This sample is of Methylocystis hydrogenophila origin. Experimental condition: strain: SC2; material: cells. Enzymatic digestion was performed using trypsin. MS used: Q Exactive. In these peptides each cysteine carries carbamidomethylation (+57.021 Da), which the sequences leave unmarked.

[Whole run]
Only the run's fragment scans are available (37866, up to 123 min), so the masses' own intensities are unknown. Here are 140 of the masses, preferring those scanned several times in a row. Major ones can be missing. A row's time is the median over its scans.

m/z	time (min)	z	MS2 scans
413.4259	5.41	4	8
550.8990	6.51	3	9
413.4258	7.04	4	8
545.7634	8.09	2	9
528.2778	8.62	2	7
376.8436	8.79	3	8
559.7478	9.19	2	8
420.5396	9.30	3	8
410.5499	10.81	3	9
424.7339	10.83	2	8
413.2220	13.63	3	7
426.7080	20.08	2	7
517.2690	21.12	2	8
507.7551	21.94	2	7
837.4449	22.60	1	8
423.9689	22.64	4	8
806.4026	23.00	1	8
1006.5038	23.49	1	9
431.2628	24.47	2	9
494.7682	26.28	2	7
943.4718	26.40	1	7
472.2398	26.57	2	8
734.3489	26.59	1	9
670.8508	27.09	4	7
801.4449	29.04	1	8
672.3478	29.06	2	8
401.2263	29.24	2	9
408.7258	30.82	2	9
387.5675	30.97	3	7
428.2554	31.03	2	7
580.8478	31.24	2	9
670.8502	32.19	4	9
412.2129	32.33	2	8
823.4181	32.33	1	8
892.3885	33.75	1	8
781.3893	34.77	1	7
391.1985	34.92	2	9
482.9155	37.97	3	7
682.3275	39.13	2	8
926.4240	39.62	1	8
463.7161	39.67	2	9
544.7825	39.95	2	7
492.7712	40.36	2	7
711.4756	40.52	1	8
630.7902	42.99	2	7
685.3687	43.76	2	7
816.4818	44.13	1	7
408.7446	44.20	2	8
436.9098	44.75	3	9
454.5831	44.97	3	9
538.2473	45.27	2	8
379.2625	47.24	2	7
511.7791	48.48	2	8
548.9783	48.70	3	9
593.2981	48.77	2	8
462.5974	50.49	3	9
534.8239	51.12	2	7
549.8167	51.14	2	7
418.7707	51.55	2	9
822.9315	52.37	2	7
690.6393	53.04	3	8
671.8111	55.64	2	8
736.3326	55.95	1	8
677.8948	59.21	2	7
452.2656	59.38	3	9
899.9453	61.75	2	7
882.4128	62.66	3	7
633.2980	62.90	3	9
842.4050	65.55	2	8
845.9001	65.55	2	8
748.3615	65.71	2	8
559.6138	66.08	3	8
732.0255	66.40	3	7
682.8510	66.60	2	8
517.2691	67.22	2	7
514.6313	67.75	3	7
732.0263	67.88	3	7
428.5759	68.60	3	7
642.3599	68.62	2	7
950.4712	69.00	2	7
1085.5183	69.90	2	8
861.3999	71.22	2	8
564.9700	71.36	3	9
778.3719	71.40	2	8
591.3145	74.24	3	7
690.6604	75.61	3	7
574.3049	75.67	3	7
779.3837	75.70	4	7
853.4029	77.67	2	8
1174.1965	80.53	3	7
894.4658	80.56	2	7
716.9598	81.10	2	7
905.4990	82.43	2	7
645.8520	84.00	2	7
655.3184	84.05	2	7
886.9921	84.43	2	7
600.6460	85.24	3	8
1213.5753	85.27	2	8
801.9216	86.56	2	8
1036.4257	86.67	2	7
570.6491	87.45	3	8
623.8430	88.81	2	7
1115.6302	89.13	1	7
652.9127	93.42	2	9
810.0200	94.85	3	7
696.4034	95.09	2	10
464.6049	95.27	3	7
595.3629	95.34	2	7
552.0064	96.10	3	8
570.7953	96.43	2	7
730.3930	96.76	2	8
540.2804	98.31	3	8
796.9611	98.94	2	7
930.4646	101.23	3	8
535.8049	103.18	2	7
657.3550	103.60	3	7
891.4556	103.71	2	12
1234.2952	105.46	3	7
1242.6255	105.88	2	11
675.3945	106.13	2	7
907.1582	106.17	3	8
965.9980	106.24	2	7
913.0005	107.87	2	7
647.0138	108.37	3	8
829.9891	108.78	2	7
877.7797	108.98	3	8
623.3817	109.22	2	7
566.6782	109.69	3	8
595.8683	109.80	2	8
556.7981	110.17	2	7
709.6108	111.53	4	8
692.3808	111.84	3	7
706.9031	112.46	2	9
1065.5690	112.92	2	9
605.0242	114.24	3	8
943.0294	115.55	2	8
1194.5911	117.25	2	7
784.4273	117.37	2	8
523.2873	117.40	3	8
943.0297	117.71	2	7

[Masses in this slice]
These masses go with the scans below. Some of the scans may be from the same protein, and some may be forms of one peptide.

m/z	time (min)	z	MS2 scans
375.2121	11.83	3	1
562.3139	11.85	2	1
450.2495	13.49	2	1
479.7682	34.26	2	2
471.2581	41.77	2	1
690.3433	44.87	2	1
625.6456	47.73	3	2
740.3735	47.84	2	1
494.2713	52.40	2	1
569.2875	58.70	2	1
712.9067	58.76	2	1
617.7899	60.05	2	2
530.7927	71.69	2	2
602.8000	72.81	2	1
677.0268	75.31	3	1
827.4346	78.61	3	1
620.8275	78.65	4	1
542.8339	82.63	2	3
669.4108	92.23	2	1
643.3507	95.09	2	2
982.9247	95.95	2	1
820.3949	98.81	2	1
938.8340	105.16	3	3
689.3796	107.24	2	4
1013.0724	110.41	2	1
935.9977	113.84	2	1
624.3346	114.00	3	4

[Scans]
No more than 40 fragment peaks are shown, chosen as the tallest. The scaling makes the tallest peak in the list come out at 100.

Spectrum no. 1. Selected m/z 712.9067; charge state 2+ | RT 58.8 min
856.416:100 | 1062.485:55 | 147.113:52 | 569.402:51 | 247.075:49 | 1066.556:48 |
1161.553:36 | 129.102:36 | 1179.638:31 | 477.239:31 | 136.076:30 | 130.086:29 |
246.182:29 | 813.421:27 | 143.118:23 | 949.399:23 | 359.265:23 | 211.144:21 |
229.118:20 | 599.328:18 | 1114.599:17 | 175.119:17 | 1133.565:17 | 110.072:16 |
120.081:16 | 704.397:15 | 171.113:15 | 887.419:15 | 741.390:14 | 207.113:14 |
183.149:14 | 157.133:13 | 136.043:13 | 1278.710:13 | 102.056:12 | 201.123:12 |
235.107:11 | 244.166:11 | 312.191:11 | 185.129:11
Fragment assignments: 147.113 y1 +K, 246.182 y2 +V, 359.265 y3 +L, 569.402 y5 +PI, 741.390 b6, 856.416 b7 +D, 477.239 b8^2+ +P, 1066.556 b9 +I, 1179.638 b10 +L, 1278.710 b11 +V, 129.102 y1-H2O, 130.086 y1-NH3, 704.397 p-NH3^2+, 183.149 internal-PI-CO, 201.123 internal-LD-CO, 211.144 internal-PI, 229.118 internal-LD
First choice: LRDQLDDPILVK
How sure: confident, 98%
Other contenders: none

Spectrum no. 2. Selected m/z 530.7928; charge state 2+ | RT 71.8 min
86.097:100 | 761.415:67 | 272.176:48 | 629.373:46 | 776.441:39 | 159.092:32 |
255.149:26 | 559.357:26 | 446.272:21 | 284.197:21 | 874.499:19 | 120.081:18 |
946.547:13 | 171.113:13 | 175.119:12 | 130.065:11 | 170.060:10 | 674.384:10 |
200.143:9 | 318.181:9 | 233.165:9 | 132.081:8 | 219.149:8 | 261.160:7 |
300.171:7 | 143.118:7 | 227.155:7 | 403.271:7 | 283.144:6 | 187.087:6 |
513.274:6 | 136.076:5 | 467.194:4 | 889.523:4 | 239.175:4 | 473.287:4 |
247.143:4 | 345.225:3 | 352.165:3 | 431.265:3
Fragment assignments: 175.119 y1 +R, 674.384 y6, 761.415 y7 +S, 874.499 y8 +L, 300.171 b2 +WL, 272.176 a2, 143.118 internal-IG-CO, 171.113 internal-IG, 284.197 internal-IGL, 86.097 L/I immonium, 159.092 W immonium
First choice: WLSEIGLSR
How sure: likely, 80%
Other contenders: none

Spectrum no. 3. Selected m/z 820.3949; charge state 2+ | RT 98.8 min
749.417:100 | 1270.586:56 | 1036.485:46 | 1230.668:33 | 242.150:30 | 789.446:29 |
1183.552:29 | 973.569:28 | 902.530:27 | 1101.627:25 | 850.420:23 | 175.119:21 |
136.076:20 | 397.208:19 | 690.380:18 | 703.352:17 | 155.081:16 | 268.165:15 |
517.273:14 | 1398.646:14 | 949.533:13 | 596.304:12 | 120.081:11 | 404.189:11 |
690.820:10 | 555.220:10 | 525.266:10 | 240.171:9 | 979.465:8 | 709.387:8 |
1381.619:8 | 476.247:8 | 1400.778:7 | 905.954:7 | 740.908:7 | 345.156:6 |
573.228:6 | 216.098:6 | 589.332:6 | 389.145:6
Fragment assignments: 175.119 y1 +R, 404.189 y3 +ND, 517.273 y4 +L, 703.352 y5 +W, 850.420 y6 +F, 979.465 y7 +E, 1036.485 y8 +G, 1183.552 y9 +F, 1270.586 y10 +S, 1398.646 y11 +Q, 242.150 b3 +GAL, 1381.619 y11-NH3, 690.820 y11-H2O^2+, 476.247 internal-LQSF, 120.081 F immonium
First choice: GALQSFGEFWLNDR
How sure: confident, 99%
Other contenders: none

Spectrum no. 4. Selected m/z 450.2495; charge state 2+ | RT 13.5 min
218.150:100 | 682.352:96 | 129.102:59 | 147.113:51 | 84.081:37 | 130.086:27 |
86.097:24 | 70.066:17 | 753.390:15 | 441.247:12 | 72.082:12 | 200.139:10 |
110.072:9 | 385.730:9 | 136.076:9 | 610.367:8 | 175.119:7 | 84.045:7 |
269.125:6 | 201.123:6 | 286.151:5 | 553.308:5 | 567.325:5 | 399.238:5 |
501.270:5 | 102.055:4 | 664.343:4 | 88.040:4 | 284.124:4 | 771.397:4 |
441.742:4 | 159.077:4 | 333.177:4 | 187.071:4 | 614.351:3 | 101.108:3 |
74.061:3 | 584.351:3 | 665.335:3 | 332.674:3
Fragment assignments: 147.113 y1 +K, 218.150 y2 +A, 333.177 y3 +D, 501.270 y5 +PA, 614.351 y6 +L, 385.730 y7^2+ +R, 286.151 b2 +ER, 399.238 b3 +L, 567.325 b5 +PA, 682.352 b6 +D, 753.390 b7 +A, 129.102 y1-H2O, 130.086 y1-NH3, 200.139 y2-H2O, 201.123 y2-NH3, 269.125 b2-NH3, 664.343 b6-H2O, 332.674 b6-H2O^2+, 102.055 a1, 441.247 p-H2O^2+, 441.742 p-NH3^2+, 159.077 internal-AD-CO, 187.071 internal-AD, 284.124 internal-PAD, 70.066 P immonium, 84.045 E-H2O immonium, 84.081 K-NH3 immonium, 86.097 L/I immonium, 88.040 D immonium, 101.108 K immonium
First choice: ERLPADAK
How sure: confident, 99%
Other contenders: none

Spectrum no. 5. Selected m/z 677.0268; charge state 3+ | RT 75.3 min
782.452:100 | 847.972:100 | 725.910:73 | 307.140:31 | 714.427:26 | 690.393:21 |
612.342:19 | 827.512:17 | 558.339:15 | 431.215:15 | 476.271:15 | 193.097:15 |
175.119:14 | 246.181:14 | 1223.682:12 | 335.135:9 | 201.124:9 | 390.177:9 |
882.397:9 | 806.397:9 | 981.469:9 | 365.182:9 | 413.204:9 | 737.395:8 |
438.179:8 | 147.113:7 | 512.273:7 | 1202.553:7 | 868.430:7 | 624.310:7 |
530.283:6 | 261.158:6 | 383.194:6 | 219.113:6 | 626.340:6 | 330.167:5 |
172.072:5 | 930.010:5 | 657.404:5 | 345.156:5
Fragment assignments: 175.119 y1 +R, 558.339 y5, 657.404 y6 +V, 714.427 y7 +G, 827.512 y8 +I, 1223.682 y12, 612.342 y12^2+, 690.393 y13^2+ +R, 725.910 y14^2+ +A, 782.452 y15^2+ +L, 847.972 y16^2+ +M, 172.072 b3 +GGG, 335.135 b4 +Y, 806.397 b8, 1202.553 b12, 307.140 a4, 413.204 internal-PSDI
First choice: GGGYMLARPPSDIGVGNIVR
How sure: confident, 99%
Other contenders: none

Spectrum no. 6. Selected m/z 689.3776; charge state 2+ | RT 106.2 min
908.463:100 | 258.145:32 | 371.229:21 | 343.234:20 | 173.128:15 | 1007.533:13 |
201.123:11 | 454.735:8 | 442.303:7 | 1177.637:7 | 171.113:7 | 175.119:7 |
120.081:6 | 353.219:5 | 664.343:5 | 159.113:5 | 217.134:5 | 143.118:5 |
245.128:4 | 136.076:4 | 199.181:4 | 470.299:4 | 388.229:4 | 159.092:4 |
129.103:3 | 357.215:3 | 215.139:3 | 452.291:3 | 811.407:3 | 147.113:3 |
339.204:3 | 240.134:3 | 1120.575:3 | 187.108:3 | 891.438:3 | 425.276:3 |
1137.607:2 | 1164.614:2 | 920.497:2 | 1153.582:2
Fragment assignments: 175.119 y1 +R, 388.229 y4 +AAA, 664.343 y6 +FE, 811.407 y7 +F, 908.463 y8 +P, 454.735 y8^2+, 1007.533 y9 +V, 1177.637 y11 +GL, 201.123 b2 +SL, 258.145 b3 +G, 371.229 b4 +L, 470.299 b5 +V, 891.438 y8-NH3, 240.134 b3-H2O, 353.219 b4-H2O, 452.291 b5-H2O, 173.128 a2, 343.234 a4, 442.303 a5, 143.118 internal-LG-CO, 171.113 internal-LG, 217.134 internal-PF-CO, 245.128 internal-PF, 120.081 F immonium
First choice: SLGLVPFFEAAAR
How sure: confident, 99%
Other contenders: none

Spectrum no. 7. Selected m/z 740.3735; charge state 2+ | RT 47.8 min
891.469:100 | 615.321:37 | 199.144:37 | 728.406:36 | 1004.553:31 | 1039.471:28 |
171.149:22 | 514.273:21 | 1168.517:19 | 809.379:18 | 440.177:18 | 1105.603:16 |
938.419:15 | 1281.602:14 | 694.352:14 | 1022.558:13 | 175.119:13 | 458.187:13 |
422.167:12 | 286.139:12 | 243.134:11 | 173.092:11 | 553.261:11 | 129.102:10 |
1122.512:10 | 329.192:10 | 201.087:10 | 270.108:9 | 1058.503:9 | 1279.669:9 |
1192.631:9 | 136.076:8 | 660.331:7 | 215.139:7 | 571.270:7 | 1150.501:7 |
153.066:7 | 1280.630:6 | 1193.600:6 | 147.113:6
Fragment assignments: 175.119 y1 +R, 329.192 y3 +GP, 514.273 y5 +GQ, 615.321 y6 +T, 728.406 y7 +L, 891.469 y8 +Y, 1004.553 y9 +I, 1105.603 y10 +T, 1192.631 y11 +S, 1279.669 y12 +S, 201.087 b2 +EA, 270.108 b3-H2O, 458.187 b5-H2O, 571.270 b6-H2O, 173.092 a2, 215.139 internal-TI, 136.076 Y immonium
First choice: EASSTIYLTGQGPR
How sure: confident, 99%
Other contenders: none

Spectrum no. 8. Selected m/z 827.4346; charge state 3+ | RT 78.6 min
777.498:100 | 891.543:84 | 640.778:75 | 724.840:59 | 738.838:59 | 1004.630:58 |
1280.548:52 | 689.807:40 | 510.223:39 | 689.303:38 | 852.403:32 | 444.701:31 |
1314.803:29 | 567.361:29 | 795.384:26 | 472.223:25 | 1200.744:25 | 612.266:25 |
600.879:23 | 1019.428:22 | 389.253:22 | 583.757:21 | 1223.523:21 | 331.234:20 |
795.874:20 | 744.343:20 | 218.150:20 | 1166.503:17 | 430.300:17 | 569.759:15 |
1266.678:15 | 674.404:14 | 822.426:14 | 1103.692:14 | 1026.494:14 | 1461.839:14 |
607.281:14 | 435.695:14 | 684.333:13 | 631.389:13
Fragment assignments: 218.150 y2 +AK, 331.234 y3 +L, 430.300 y4 +V, 567.361 y5 +H, 777.498 y7 +PI, 389.253 y7^2+, 891.543 y8 +N, 1004.630 y9 +L, 1103.692 y10 +V, 1200.744 y11 +P, 600.879 y11^2+, 1314.803 y13 +GG, 607.281 b6, 744.343 b7 +H, 444.701 b9^2+ +SG, 1019.428 b10 +M, 510.223 b10^2+, 1166.503 b11 +F, 583.757 b11^2+, 1223.523 b12 +G, 612.266 b12^2+, 1280.548 b13 +G, 640.778 b13^2+, 689.303 b14^2+ +P, 738.838 b15^2+ +V, 795.384 b16^2+ +L, 852.403 b17^2+ +N, 435.695 b9-H2O^2+, 631.389 internal-PIHVLA, 689.807 b14^2+ isotope
First choice: GPSHDLHSGMFGGPVLNPIHVLAK
How sure: confident, 99%
Other contenders: none

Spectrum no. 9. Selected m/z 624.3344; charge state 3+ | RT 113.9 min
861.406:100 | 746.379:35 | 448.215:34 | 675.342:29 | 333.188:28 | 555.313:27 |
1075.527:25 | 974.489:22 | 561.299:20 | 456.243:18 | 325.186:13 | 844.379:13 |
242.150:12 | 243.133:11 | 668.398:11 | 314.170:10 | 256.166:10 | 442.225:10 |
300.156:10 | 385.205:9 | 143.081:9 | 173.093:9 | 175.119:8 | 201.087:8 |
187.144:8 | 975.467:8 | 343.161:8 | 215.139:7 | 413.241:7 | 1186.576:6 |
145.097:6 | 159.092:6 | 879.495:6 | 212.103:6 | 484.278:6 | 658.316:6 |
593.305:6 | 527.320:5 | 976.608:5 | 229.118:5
Fragment assignments: nothing assigned
First choice: no reliable match

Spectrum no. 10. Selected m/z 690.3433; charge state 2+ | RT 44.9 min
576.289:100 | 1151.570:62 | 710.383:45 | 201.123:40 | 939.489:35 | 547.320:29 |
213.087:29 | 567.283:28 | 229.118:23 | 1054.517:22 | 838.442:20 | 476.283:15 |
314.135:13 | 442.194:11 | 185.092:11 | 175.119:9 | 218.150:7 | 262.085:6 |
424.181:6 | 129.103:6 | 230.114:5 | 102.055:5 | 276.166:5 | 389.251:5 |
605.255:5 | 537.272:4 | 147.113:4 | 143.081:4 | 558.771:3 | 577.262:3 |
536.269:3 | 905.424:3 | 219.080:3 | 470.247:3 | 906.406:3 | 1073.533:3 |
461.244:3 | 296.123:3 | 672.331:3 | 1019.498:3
Fragment assignments: 175.119 y1 +R, 276.166 y2 +T, 389.251 y3 +L, 476.283 y4 +S, 547.320 y5 +A, 710.383 y6 +Y, 838.442 y7 +Q, 939.489 y8 +T, 470.247 y8^2+, 1054.517 y9 +D, 1151.570 y10 +P, 576.289 y10^2+, 229.118 b2 +VE, 461.244 y8-H2O^2+, 567.283 y10-H2O^2+, 201.123 a2, 185.092 internal-PD-CO, 213.087 internal-PD, 230.114 internal-TQ, 296.123 internal-PDT-H2O, 314.135 internal-PDT, 442.194 internal-PDTQ, 605.255 internal-PDTQY, 102.055 E immonium
First choice: VEPDTQYASLTR
How sure: confident, 99%
Other contenders: none

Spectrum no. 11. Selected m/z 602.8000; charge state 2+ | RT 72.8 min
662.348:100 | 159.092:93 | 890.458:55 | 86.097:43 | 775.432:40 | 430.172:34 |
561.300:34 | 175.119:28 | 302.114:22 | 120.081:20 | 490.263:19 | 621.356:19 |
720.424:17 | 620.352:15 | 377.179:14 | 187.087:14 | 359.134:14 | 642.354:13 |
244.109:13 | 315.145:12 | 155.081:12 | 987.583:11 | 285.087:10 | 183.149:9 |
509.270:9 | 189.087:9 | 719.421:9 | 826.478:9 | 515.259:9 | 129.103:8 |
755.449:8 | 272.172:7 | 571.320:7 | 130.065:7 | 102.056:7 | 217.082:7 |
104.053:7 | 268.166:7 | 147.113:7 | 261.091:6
Fragment assignments: 175.119 y1 +R, 377.179 y3 +SD, 490.263 y4 +L, 561.300 y5 +A, 662.348 y6 +T, 775.432 y7 +I, 890.458 y8 +D, 315.145 b3 +AGW, 430.172 b4 +D, 244.109 internal-GW, 302.114 internal-WD, 359.134 internal-GWD, 86.097 L/I immonium, 159.092 W immonium
First choice: AGWDITALSDR
How sure: confident, 99%
Other contenders: none

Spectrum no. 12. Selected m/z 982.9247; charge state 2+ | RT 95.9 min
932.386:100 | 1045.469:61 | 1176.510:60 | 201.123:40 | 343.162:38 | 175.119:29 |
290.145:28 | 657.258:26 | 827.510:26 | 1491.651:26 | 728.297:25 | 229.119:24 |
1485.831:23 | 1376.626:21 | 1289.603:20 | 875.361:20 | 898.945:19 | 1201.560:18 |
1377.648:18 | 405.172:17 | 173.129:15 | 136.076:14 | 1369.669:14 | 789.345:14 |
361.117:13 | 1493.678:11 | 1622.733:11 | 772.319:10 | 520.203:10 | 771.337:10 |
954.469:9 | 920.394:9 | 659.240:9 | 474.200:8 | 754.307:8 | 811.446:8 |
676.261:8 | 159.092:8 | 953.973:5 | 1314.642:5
Fragment assignments: 175.119 y1 +R, 290.145 y2 +D, 405.172 y3 +D, 520.203 y4 +D, 657.258 y5 +H, 728.297 y6 +A, 875.361 y7 +F, 932.386 y8 +G, 1045.469 y9 +I, 1176.510 y10 +M, 1289.603 y11 +L, 1376.626 y12 +S, 1491.651 y13 +D, 229.119 b2 +DL, 343.162 b3 +N, 474.200 b4 +M, 676.261 b6 +DS, 789.345 b7 +L, 920.394 b8 +M, 659.240 b6-NH3, 771.337 b7-H2O, 772.319 b7-NH3, 201.123 a2, 361.117 internal-NMD
First choice: DLNMDSLMIGFAHDDDR
How sure: confident, 99%
Other contenders: none

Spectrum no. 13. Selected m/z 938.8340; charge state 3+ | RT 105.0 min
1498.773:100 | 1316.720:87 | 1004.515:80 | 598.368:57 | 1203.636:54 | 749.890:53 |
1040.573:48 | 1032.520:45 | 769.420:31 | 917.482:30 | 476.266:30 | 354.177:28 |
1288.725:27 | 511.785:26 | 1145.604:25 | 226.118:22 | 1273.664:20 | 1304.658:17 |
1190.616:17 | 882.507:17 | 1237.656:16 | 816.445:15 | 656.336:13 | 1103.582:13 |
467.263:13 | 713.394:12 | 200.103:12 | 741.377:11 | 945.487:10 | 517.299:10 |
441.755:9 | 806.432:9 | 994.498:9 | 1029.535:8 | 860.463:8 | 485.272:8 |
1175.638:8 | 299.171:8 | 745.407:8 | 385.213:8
Fragment assignments: nothing assigned
First choice: none found

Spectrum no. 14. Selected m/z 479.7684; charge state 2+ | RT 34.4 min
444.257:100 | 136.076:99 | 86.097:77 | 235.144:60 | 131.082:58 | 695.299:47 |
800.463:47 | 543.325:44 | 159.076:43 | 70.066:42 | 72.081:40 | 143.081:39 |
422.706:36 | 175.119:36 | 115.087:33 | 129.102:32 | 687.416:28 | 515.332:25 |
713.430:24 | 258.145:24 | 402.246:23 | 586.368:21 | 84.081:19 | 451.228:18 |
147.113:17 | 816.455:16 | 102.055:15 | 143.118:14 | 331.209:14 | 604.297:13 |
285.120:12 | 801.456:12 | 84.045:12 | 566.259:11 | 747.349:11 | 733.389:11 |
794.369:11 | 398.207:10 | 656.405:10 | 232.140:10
Fragment assignments: 175.119 y1 +R, 444.257 y4 +PTA, 543.325 y5 +V, 656.405 y6 +L, 713.430 y7 +G, 800.463 y8 +S, 159.076 b2 +SA, 285.120 b4-H2O, 398.207 b5-H2O, 131.082 a2, 258.145 internal-SGL, 70.066 P immonium, 72.081 V immonium, 86.097 L/I immonium
First choice: SASGLVPTAR
How sure: confident, 99%
Other contenders: none
Likely also present: AAETALAGVR [z=2] - 143.081 b2, 331.209 y3, 402.246 y4, 515.332 y5, 586.368 y6, 687.416 y7, 816.455 y8

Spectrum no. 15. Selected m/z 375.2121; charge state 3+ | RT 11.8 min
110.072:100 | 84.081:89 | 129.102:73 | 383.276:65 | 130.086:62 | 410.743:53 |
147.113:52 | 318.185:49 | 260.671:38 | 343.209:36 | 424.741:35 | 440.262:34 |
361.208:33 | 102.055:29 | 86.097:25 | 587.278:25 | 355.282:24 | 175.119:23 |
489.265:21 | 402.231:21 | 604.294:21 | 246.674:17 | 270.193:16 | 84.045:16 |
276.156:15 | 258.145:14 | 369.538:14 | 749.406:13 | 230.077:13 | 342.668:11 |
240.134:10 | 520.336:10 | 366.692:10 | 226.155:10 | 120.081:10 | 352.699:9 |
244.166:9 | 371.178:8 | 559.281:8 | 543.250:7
Fragment assignments: 147.113 y1 +K, 276.156 y2 +E, 489.265 y4 +NV, 604.294 y5 +D, 371.178 y6^2+ +H, 270.193 b2 +RI, 383.276 b3 +I, 520.336 b4 +H, 260.671 b4^2+, 318.185 b5^2+ +D, 749.406 b6 +N, 424.741 b7^2+ +V, 129.102 y1-H2O, 130.086 y1-NH3, 258.145 y2-H2O, 366.692 b6-NH3^2+, 355.282 a3, 369.538 p-NH3^3+, 230.077 internal-DN, 84.045 E-H2O immonium, 84.081 K-NH3 immonium, 86.097 L/I immonium, 102.055 E immonium, 110.072 H immonium
First choice: RIIHDNVEK
How sure: confident, 99%
Other contenders: none

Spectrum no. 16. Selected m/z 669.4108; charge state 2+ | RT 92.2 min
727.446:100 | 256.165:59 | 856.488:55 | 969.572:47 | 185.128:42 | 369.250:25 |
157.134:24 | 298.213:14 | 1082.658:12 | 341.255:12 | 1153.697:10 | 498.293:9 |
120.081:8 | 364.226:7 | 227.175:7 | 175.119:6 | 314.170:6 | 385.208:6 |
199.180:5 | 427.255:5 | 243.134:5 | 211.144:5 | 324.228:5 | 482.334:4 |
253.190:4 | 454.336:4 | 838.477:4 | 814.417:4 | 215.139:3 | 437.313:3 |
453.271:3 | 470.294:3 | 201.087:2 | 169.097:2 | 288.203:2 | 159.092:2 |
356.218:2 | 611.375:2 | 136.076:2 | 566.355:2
Fragment assignments: 175.119 y1 +R, 288.203 y2 +L, 727.446 y7, 364.226 y7^2+, 856.488 y8 +E, 969.572 y9 +L, 1082.658 y10 +L, 1153.697 y11 +A, 185.128 b2 +AL, 256.165 b3 +A, 369.250 b4 +L, 482.334 b5 +L, 611.375 b6 +E, 838.477 y8-H2O, 157.134 a2, 341.255 a4, 454.336 a5, 199.180 internal-LL-CO, 215.139 internal-LE-CO, 227.175 internal-LL, 243.134 internal-LE, 298.213 internal-LAL, 356.218 internal-LLE, 427.255 internal-ALLE, 453.271 internal-LLEP
First choice: ALALLEPTAAVLR
How sure: confident, 99%
Other contenders: none

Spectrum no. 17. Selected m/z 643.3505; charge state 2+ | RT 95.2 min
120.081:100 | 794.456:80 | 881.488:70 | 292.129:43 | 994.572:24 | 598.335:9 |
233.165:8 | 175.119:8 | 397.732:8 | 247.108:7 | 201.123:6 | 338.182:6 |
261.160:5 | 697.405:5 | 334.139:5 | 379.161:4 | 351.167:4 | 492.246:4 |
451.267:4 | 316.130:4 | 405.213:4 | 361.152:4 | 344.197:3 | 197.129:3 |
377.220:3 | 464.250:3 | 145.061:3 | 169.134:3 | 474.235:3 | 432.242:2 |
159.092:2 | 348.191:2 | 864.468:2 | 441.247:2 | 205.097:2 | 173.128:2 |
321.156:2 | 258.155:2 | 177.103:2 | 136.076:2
Fragment assignments: 175.119 y1 +R, 338.182 y2 +Y, 451.267 y3 +I, 598.335 y4 +F, 697.405 y5 +V, 794.456 y6 +P, 397.732 y6^2+, 881.488 y7 +S, 441.247 y7^2+, 994.572 y8 +L, 145.061 b2 +SG, 292.129 b3 +F, 405.213 b4 +L, 492.246 b5 +S, 321.156 y2-NH3, 864.468 y7-NH3, 432.242 y7-H2O^2+, 474.235 b5-H2O, 377.220 a4, 464.250 a5, 169.134 internal-PV-CO, 173.128 internal-LS-CO, 177.103 internal-GF-CO, 197.129 internal-PV, 201.123 internal-LS, 205.097 internal-GF, 233.165 internal-FL-CO, 261.160 internal-FL, 344.197 internal-PVF, 348.191 internal-FLS, 120.081 F immonium, 136.076 Y immonium
First choice: SGFLSPVFIYR
How sure: confident, 99%
Other contenders: none

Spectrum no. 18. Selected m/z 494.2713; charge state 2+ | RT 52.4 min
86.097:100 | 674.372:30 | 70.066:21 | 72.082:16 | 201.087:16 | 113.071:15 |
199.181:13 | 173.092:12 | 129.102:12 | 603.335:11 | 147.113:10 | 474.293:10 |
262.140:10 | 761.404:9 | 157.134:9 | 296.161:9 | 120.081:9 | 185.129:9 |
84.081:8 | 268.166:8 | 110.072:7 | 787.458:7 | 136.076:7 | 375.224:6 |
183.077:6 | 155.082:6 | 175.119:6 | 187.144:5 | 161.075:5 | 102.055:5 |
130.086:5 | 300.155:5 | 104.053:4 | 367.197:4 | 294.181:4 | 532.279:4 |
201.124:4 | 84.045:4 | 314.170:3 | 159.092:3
Fragment assignments: 147.113 y1 +K, 262.140 y2 +D, 375.224 y3 +L, 474.293 y4 +V, 603.335 y5 +E, 674.372 y6 +A, 787.458 y7 +I, 201.087 b2 +EA, 314.170 b3 +I, 129.102 y1-H2O, 130.086 y1-NH3, 183.077 b2-H2O, 296.161 b3-H2O, 367.197 b4-H2O, 102.055 a1, 173.092 a2, 157.134 internal-AI-CO, 185.129 internal-AI, 300.155 internal-AEV, 72.082 V immonium, 84.045 E-H2O immonium, 84.081 K-NH3 immonium, 86.097 L/I immonium
First choice: EAIAEVLDK
How sure: confident, 99%
Other contenders: none

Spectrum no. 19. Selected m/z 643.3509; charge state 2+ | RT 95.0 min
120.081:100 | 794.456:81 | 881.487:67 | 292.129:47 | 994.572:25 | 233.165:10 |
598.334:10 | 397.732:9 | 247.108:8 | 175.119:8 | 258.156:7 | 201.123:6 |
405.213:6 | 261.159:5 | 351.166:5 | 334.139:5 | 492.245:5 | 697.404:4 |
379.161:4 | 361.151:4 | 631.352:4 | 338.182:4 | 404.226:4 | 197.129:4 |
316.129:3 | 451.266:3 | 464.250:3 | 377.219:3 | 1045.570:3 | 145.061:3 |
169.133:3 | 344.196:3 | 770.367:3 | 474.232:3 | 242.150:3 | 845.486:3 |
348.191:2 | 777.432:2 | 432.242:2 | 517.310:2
Same precursor as scan 17 and at about the same time. Shared peaks include scan 17's y2, y3, y4, y5, y6, y6^2+, y7 and y8.
Fragment assignments: 175.119 y1 +R, 338.182 y2 +Y, 451.266 y3 +I, 598.334 y4 +F, 697.404 y5 +V, 794.456 y6 +P, 397.732 y6^2+, 881.487 y7 +S, 994.572 y8 +L, 145.061 b2 +SG, 292.129 b3 +F, 405.213 b4 +L, 492.245 b5 +S, 777.432 y6-NH3, 432.242 y7-H2O^2+, 474.232 b5-H2O, 377.219 a4, 464.250 a5, 169.133 internal-PV-CO, 197.129 internal-PV, 201.123 internal-LS, 233.165 internal-FL-CO, 261.159 internal-FL, 344.196 internal-PVF, 348.191 internal-FLS, 120.081 F immonium
First choice: SGFLSPVFIYR
How sure: confident, 99%
Other contenders: none

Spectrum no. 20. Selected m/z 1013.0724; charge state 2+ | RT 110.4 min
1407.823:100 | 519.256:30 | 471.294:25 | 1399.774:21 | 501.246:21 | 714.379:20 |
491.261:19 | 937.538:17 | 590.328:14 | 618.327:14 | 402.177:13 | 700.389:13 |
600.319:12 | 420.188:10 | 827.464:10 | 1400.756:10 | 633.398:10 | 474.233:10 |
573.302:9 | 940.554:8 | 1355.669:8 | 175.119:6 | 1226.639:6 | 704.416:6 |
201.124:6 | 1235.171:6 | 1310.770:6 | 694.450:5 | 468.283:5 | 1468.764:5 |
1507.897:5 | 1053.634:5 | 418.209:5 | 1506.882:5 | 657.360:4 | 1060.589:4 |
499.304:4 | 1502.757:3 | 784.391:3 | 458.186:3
Fragment assignments: nothing assigned
First choice: unknown

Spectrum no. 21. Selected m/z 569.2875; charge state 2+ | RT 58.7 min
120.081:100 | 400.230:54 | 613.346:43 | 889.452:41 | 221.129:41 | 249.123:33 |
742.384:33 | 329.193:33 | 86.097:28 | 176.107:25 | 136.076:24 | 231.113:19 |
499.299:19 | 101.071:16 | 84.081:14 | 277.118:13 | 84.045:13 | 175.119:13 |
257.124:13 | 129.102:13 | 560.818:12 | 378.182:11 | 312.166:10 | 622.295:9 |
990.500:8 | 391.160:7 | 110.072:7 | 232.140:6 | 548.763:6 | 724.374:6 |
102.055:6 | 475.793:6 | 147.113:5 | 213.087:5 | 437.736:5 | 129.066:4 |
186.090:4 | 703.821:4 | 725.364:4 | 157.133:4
Fragment assignments: 175.119 y1 +R, 232.140 y2 +G, 329.193 y3 +P, 400.230 y4 +A, 499.299 y5 +V, 613.346 y6 +N, 742.384 y7 +E, 889.452 y8 +F, 990.500 y9 +T, 249.123 b2 +FT, 312.166 y3-NH3, 724.374 y7-H2O, 725.364 y7-NH3, 231.113 b2-H2O, 378.182 b3-H2O, 221.129 a2, 277.118 internal-FE, 391.160 internal-FEN, 84.045 E-H2O immonium, 102.055 E immonium, 120.081 F immonium
First choice: FTFENVAPGR
How sure: confident, 99%
Other contenders: none

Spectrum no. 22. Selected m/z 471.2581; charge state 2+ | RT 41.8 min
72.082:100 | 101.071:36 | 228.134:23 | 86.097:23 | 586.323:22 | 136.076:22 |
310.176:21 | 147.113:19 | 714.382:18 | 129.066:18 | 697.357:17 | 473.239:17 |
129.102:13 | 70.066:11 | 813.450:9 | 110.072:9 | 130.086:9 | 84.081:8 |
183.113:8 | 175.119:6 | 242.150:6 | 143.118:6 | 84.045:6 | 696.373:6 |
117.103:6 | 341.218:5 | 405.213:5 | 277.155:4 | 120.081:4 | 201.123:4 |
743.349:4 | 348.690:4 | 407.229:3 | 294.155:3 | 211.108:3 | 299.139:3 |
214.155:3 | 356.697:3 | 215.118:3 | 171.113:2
Fragment assignments: 147.113 y1 +K, 310.176 y2 +Y, 473.239 y3 +Y, 586.323 y4 +I, 714.382 y5 +Q, 813.450 y6 +V, 407.229 y6^2+, 129.066 b2 +GA, 228.134 b3 +V, 129.102 y1-H2O, 130.086 y1-NH3, 697.357 y5-NH3, 101.071 a2, 143.118 internal-AV-CO, 171.113 internal-AV, 214.155 internal-QI-CO, 242.150 internal-QI, 277.155 internal-IY, 341.218 internal-VQI, 405.213 internal-QIY, 72.082 V immonium, 84.045 Q-NH3 immonium, 84.081 K-NH3 immonium, 86.097 L/I immonium, 136.076 Y immonium
First choice: GAVQIYYK
How sure: confident, 99%
Other contenders: none

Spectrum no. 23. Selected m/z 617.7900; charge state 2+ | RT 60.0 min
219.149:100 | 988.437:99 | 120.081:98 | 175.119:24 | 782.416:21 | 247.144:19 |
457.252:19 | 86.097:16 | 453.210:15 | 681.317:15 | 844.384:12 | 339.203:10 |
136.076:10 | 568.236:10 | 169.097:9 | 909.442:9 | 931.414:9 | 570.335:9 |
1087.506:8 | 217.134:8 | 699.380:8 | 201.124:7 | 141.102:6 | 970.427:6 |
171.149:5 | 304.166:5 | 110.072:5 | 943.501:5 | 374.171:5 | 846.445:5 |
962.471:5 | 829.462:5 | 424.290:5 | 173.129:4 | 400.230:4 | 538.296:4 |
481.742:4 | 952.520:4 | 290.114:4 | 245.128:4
Fragment assignments: 175.119 y1 +R, 453.210 y3 +YD, 568.236 y4 +D, 681.317 y5 +L, 844.384 y6 +Y, 931.414 y7 +S, 988.437 y8 +G, 1087.506 y9 +V, 247.144 b2 +FV, 304.166 b3 +G, 970.427 y8-H2O, 219.149 a2, 86.097 L/I immonium, 120.081 F immonium, 136.076 Y immonium
First choice: FVGSYLDYDR
How sure: confident, 99%
Other contenders: none

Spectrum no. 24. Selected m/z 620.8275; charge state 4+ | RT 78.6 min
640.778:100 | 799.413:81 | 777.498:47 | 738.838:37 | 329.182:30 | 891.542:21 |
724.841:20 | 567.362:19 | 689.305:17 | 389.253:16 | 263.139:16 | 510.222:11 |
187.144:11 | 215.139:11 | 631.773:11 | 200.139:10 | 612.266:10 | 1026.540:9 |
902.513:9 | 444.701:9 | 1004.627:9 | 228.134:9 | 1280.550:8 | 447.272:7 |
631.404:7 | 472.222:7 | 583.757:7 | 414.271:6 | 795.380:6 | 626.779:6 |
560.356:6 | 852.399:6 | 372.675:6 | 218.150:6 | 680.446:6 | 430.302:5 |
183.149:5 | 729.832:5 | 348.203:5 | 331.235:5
Same neutral mass as scan 8, in a different charge state and at about the same time. Recurring here: scan 8's y2, y3, y4, y5, y7, y7^2+, y8 and y9.
Fragment assignments: 218.150 y2 +AK, 331.235 y3 +L, 430.302 y4 +V, 567.362 y5 +H, 680.446 y6 +I, 777.498 y7 +P, 389.253 y7^2+, 891.542 y8 +N, 1004.627 y9 +L, 372.675 b7^2+, 444.701 b9^2+ +SG, 510.222 b10^2+ +M, 583.757 b11^2+ +F, 612.266 b12^2+ +G, 1280.550 b13 +G, 640.778 b13^2+, 689.305 b14^2+ +P, 738.838 b15^2+ +V, 795.380 b16^2+ +L, 852.399 b17^2+ +N, 200.139 y2-H2O, 631.773 b13-H2O^2+, 729.832 b15-H2O^2+, 228.134 internal-LN, 348.203 internal-PIH, 447.272 internal-PIHV, 560.356 internal-PIHVL
First choice: GPSHDLHSGMFGGPVLNPIHVLAK
How sure: confident, 99%
Other contenders: none

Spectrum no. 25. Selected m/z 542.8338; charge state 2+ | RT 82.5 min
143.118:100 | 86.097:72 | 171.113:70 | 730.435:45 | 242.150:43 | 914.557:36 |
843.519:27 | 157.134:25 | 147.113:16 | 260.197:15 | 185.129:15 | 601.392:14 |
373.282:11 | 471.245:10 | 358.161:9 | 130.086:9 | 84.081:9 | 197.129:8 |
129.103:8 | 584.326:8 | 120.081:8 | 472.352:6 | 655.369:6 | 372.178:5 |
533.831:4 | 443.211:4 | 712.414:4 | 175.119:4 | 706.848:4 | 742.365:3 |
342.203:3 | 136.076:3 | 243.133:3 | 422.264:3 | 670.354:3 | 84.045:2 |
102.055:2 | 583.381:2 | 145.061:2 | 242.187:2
Fragment assignments: 147.113 y1 +K, 260.197 y2 +I, 373.282 y3 +I, 472.352 y4 +V, 601.392 y5 +E, 730.435 y6 +E, 843.519 y7 +L, 422.264 y7^2+, 914.557 y8 +A, 171.113 b2 +GL, 242.150 b3 +A, 129.103 y1-H2O, 130.086 y1-NH3, 242.187 y2-H2O, 583.381 y5-H2O, 143.118 a2, 533.831 p-H2O^2+, 157.134 internal-LA-CO, 185.129 internal-LA, 243.133 internal-LE, 342.203 internal-EVI, 358.161 internal-EEV, 372.178 internal-LEE, 443.211 internal-ALEE, 471.245 internal-LEEV, 84.045 E-H2O immonium, 84.081 K-NH3 immonium, 86.097 L/I immonium, 102.055 E immonium
First choice: GLALEEVIIK
How sure: confident, 99%
Other contenders: none

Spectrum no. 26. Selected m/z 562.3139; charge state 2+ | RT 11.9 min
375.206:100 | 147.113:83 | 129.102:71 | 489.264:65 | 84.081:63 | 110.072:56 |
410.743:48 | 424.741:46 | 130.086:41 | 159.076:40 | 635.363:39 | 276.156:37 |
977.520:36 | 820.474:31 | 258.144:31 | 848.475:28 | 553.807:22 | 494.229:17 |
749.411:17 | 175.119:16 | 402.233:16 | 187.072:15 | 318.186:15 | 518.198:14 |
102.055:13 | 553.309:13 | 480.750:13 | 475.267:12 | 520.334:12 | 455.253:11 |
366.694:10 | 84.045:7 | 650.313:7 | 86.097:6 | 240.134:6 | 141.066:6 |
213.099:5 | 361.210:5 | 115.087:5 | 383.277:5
The same neutral mass as scan 15, in a different charge state and at about the same time. Recurring here: that scan's b3, b4, b5^2+, b6, b7^2+, y1, y2 and y4.
Fragment assignments: 147.113 y1 +K, 276.156 y2 +E, 489.264 y4 +NV, 383.277 b3 +RII, 520.334 b4 +H, 635.363 b5 +D, 318.186 b5^2+, 749.411 b6 +N, 375.206 b6^2+, 848.475 b7 +V, 424.741 b7^2+, 977.520 b8 +E, 129.102 y1-H2O, 130.086 y1-NH3, 258.144 y2-H2O, 366.694 b6-NH3^2+, 480.750 b8-NH3^2+, 820.474 a7, 553.309 p-H2O^2+, 553.807 p-NH3^2+, 84.045 E-H2O immonium, 84.081 K-NH3 immonium, 86.097 L/I immonium, 102.055 E immonium, 110.072 H immonium
First choice: RIIHDNVEK
How sure: confident, 99%
Other contenders: none

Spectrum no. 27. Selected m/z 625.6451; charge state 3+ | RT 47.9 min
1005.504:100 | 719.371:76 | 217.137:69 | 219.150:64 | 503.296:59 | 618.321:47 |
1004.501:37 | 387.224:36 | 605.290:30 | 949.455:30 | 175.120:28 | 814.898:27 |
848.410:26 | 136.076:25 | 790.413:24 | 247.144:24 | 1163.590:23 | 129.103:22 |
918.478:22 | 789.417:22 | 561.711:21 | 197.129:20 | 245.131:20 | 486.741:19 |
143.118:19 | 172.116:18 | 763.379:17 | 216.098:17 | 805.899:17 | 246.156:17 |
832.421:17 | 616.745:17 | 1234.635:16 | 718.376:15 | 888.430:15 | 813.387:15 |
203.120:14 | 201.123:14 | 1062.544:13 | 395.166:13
Fragment assignments: 175.120 y1 +R, 246.156 y2 +A, 503.296 y5 +GSI, 618.321 y6 +D, 719.371 y7 +T, 848.410 y8 +E, 949.455 y9 +T, 1062.544 y10 +L, 1163.590 y11 +T, 1234.635 y12 +A, 814.898 y16^2+, 888.430 y17^2+ +F, 247.144 b2 +VF, 813.387 b8, 805.899 y16-H2O^2+, 219.150 a2, 201.123 internal-SI, 387.224 internal-ATLT, 395.166 internal-AEGH
First choice: VFAEGHATLTETDGSIAR
How sure: confident, 99%
Other contenders: none

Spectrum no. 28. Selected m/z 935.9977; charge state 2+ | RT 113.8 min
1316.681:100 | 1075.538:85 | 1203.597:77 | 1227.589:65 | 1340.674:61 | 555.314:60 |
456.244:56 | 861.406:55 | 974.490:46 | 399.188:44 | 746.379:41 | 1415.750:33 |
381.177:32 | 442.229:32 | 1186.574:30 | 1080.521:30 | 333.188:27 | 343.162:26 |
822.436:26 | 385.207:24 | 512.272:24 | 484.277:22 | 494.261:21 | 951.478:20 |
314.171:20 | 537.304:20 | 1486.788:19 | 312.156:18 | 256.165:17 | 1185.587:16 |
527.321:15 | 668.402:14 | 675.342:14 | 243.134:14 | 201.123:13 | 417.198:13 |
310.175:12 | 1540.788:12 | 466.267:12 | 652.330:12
Fragment assignments: nothing assigned
First choice: no reliable match

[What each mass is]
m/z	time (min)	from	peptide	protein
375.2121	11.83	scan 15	RIIHDNVEK	lptD
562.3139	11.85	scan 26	RIIHDNVEK	lptD
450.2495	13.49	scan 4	ERLPADAK	M20/M25/M40 family metallo-hydrolase (A0ABX6EIK4)
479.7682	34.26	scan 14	SASGLVPTAR	LysR family transcriptional regulator (A0A3G8M996)
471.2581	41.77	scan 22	GAVQIYYK	lptD
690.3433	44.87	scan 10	VEPDTQYASLTR	Carboxypeptidase regulatory-like domain-containing protein (A0A3G8M189)
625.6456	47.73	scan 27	VFAEGHATLTETDGSIAR	lptD
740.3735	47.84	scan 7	EASSTIYLTGQGPR	lptD
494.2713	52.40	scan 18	EAIAEVLDK	Rrf2 family transcriptional regulator (A0A3G8M5C9)
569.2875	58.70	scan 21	FTFENVAPGR	Carboxypeptidase regulatory-like domain-containing protein (A0A3G8M189)
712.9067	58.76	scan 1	LRDQLDDPILVK	LysR family transcriptional regulator (A0A3G8M996)
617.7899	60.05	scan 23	FVGSYLDYDR	lptD
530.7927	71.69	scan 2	WLSEIGLSR (uncertain)	M20/M25/M40 family metallo-hydrolase (A0ABX6EIK4), if the peptide is right
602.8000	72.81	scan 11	AGWDITALSDR	lptD
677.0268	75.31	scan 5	GGGYMLARPPSDIGVGNIVR	Rrf2 family transcriptional regulator (A0A3G8M5C9)
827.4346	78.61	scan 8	GPSHDLHSGMFGGPVLNPIHVLAK	M20/M25/M40 family metallo-hydrolase (A0ABX6EIK4)
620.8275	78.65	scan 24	GPSHDLHSGMFGGPVLNPIHVLAK	M20/M25/M40 family metallo-hydrolase (A0ABX6EIK4)
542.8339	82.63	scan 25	GLALEEVIIK	M20/M25/M40 family metallo-hydrolase (A0ABX6EIK4)
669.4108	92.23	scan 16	ALALLEPTAAVLR	LysR family transcriptional regulator (A0A3G8M996)
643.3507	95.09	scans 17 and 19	SGFLSPVFIYR	lptD
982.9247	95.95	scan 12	DLNMDSLMIGFAHDDDR	M20/M25/M40 family metallo-hydrolase (A0ABX6EIK4)
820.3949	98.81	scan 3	GALQSFGEFWLNDR	lptD
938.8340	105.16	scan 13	unknown	-
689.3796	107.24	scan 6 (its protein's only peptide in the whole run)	SLGLVPFFEAAAR	cobQ (rests on one peptide)
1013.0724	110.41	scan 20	unknown	-
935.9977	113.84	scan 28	unknown	-
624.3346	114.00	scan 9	unknown	-

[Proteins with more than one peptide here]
- Scans 1, 14 and 16: 3 peptides of LysR family transcriptional regulator (EHO51_14360, A0A3G8M996, Methylocystis rosea). These scans cover residues 45-79 of its 321 residues.
- Scans 3, 7, 11, 15, 17, 19, 22, 23, 26 and 27: 8 peptides of LPS-assembly protein LptD (lptD, A0ABX6EG30, Methylocystis rosea). These scans cover residues 62-69, 87-104, 173-181, 214-224, 301-314, 317-327, 347-360 and 495-504 of its 860 residues.
- Scans 4, 8, 12, 24 and 25: 4 peptides of M20/M25/M40 family metallo-hydrolase (F7D13_09590, A0ABX6EIK4, Methylocystis rosea). These scans cover residues 204-237, 355-362 and 416-432 of its 462 residues. Scan 2 may belong here too.
- Scans 5 and 18: 2 peptides of Rrf2 family transcriptional regulator (EHO51_06255, A0A3G8M5C9, Methylocystis rosea). These scans cover residues 61-80 and 120-128 of its 160 residues.
- Scans 10 and 21: 2 peptides of Carboxypeptidase regulatory-like domain-containing protein (EHO51_02425, A0A3G8M189, Methylocystis rosea). These scans cover residues 100-111 and 121-130 of its 173 residues.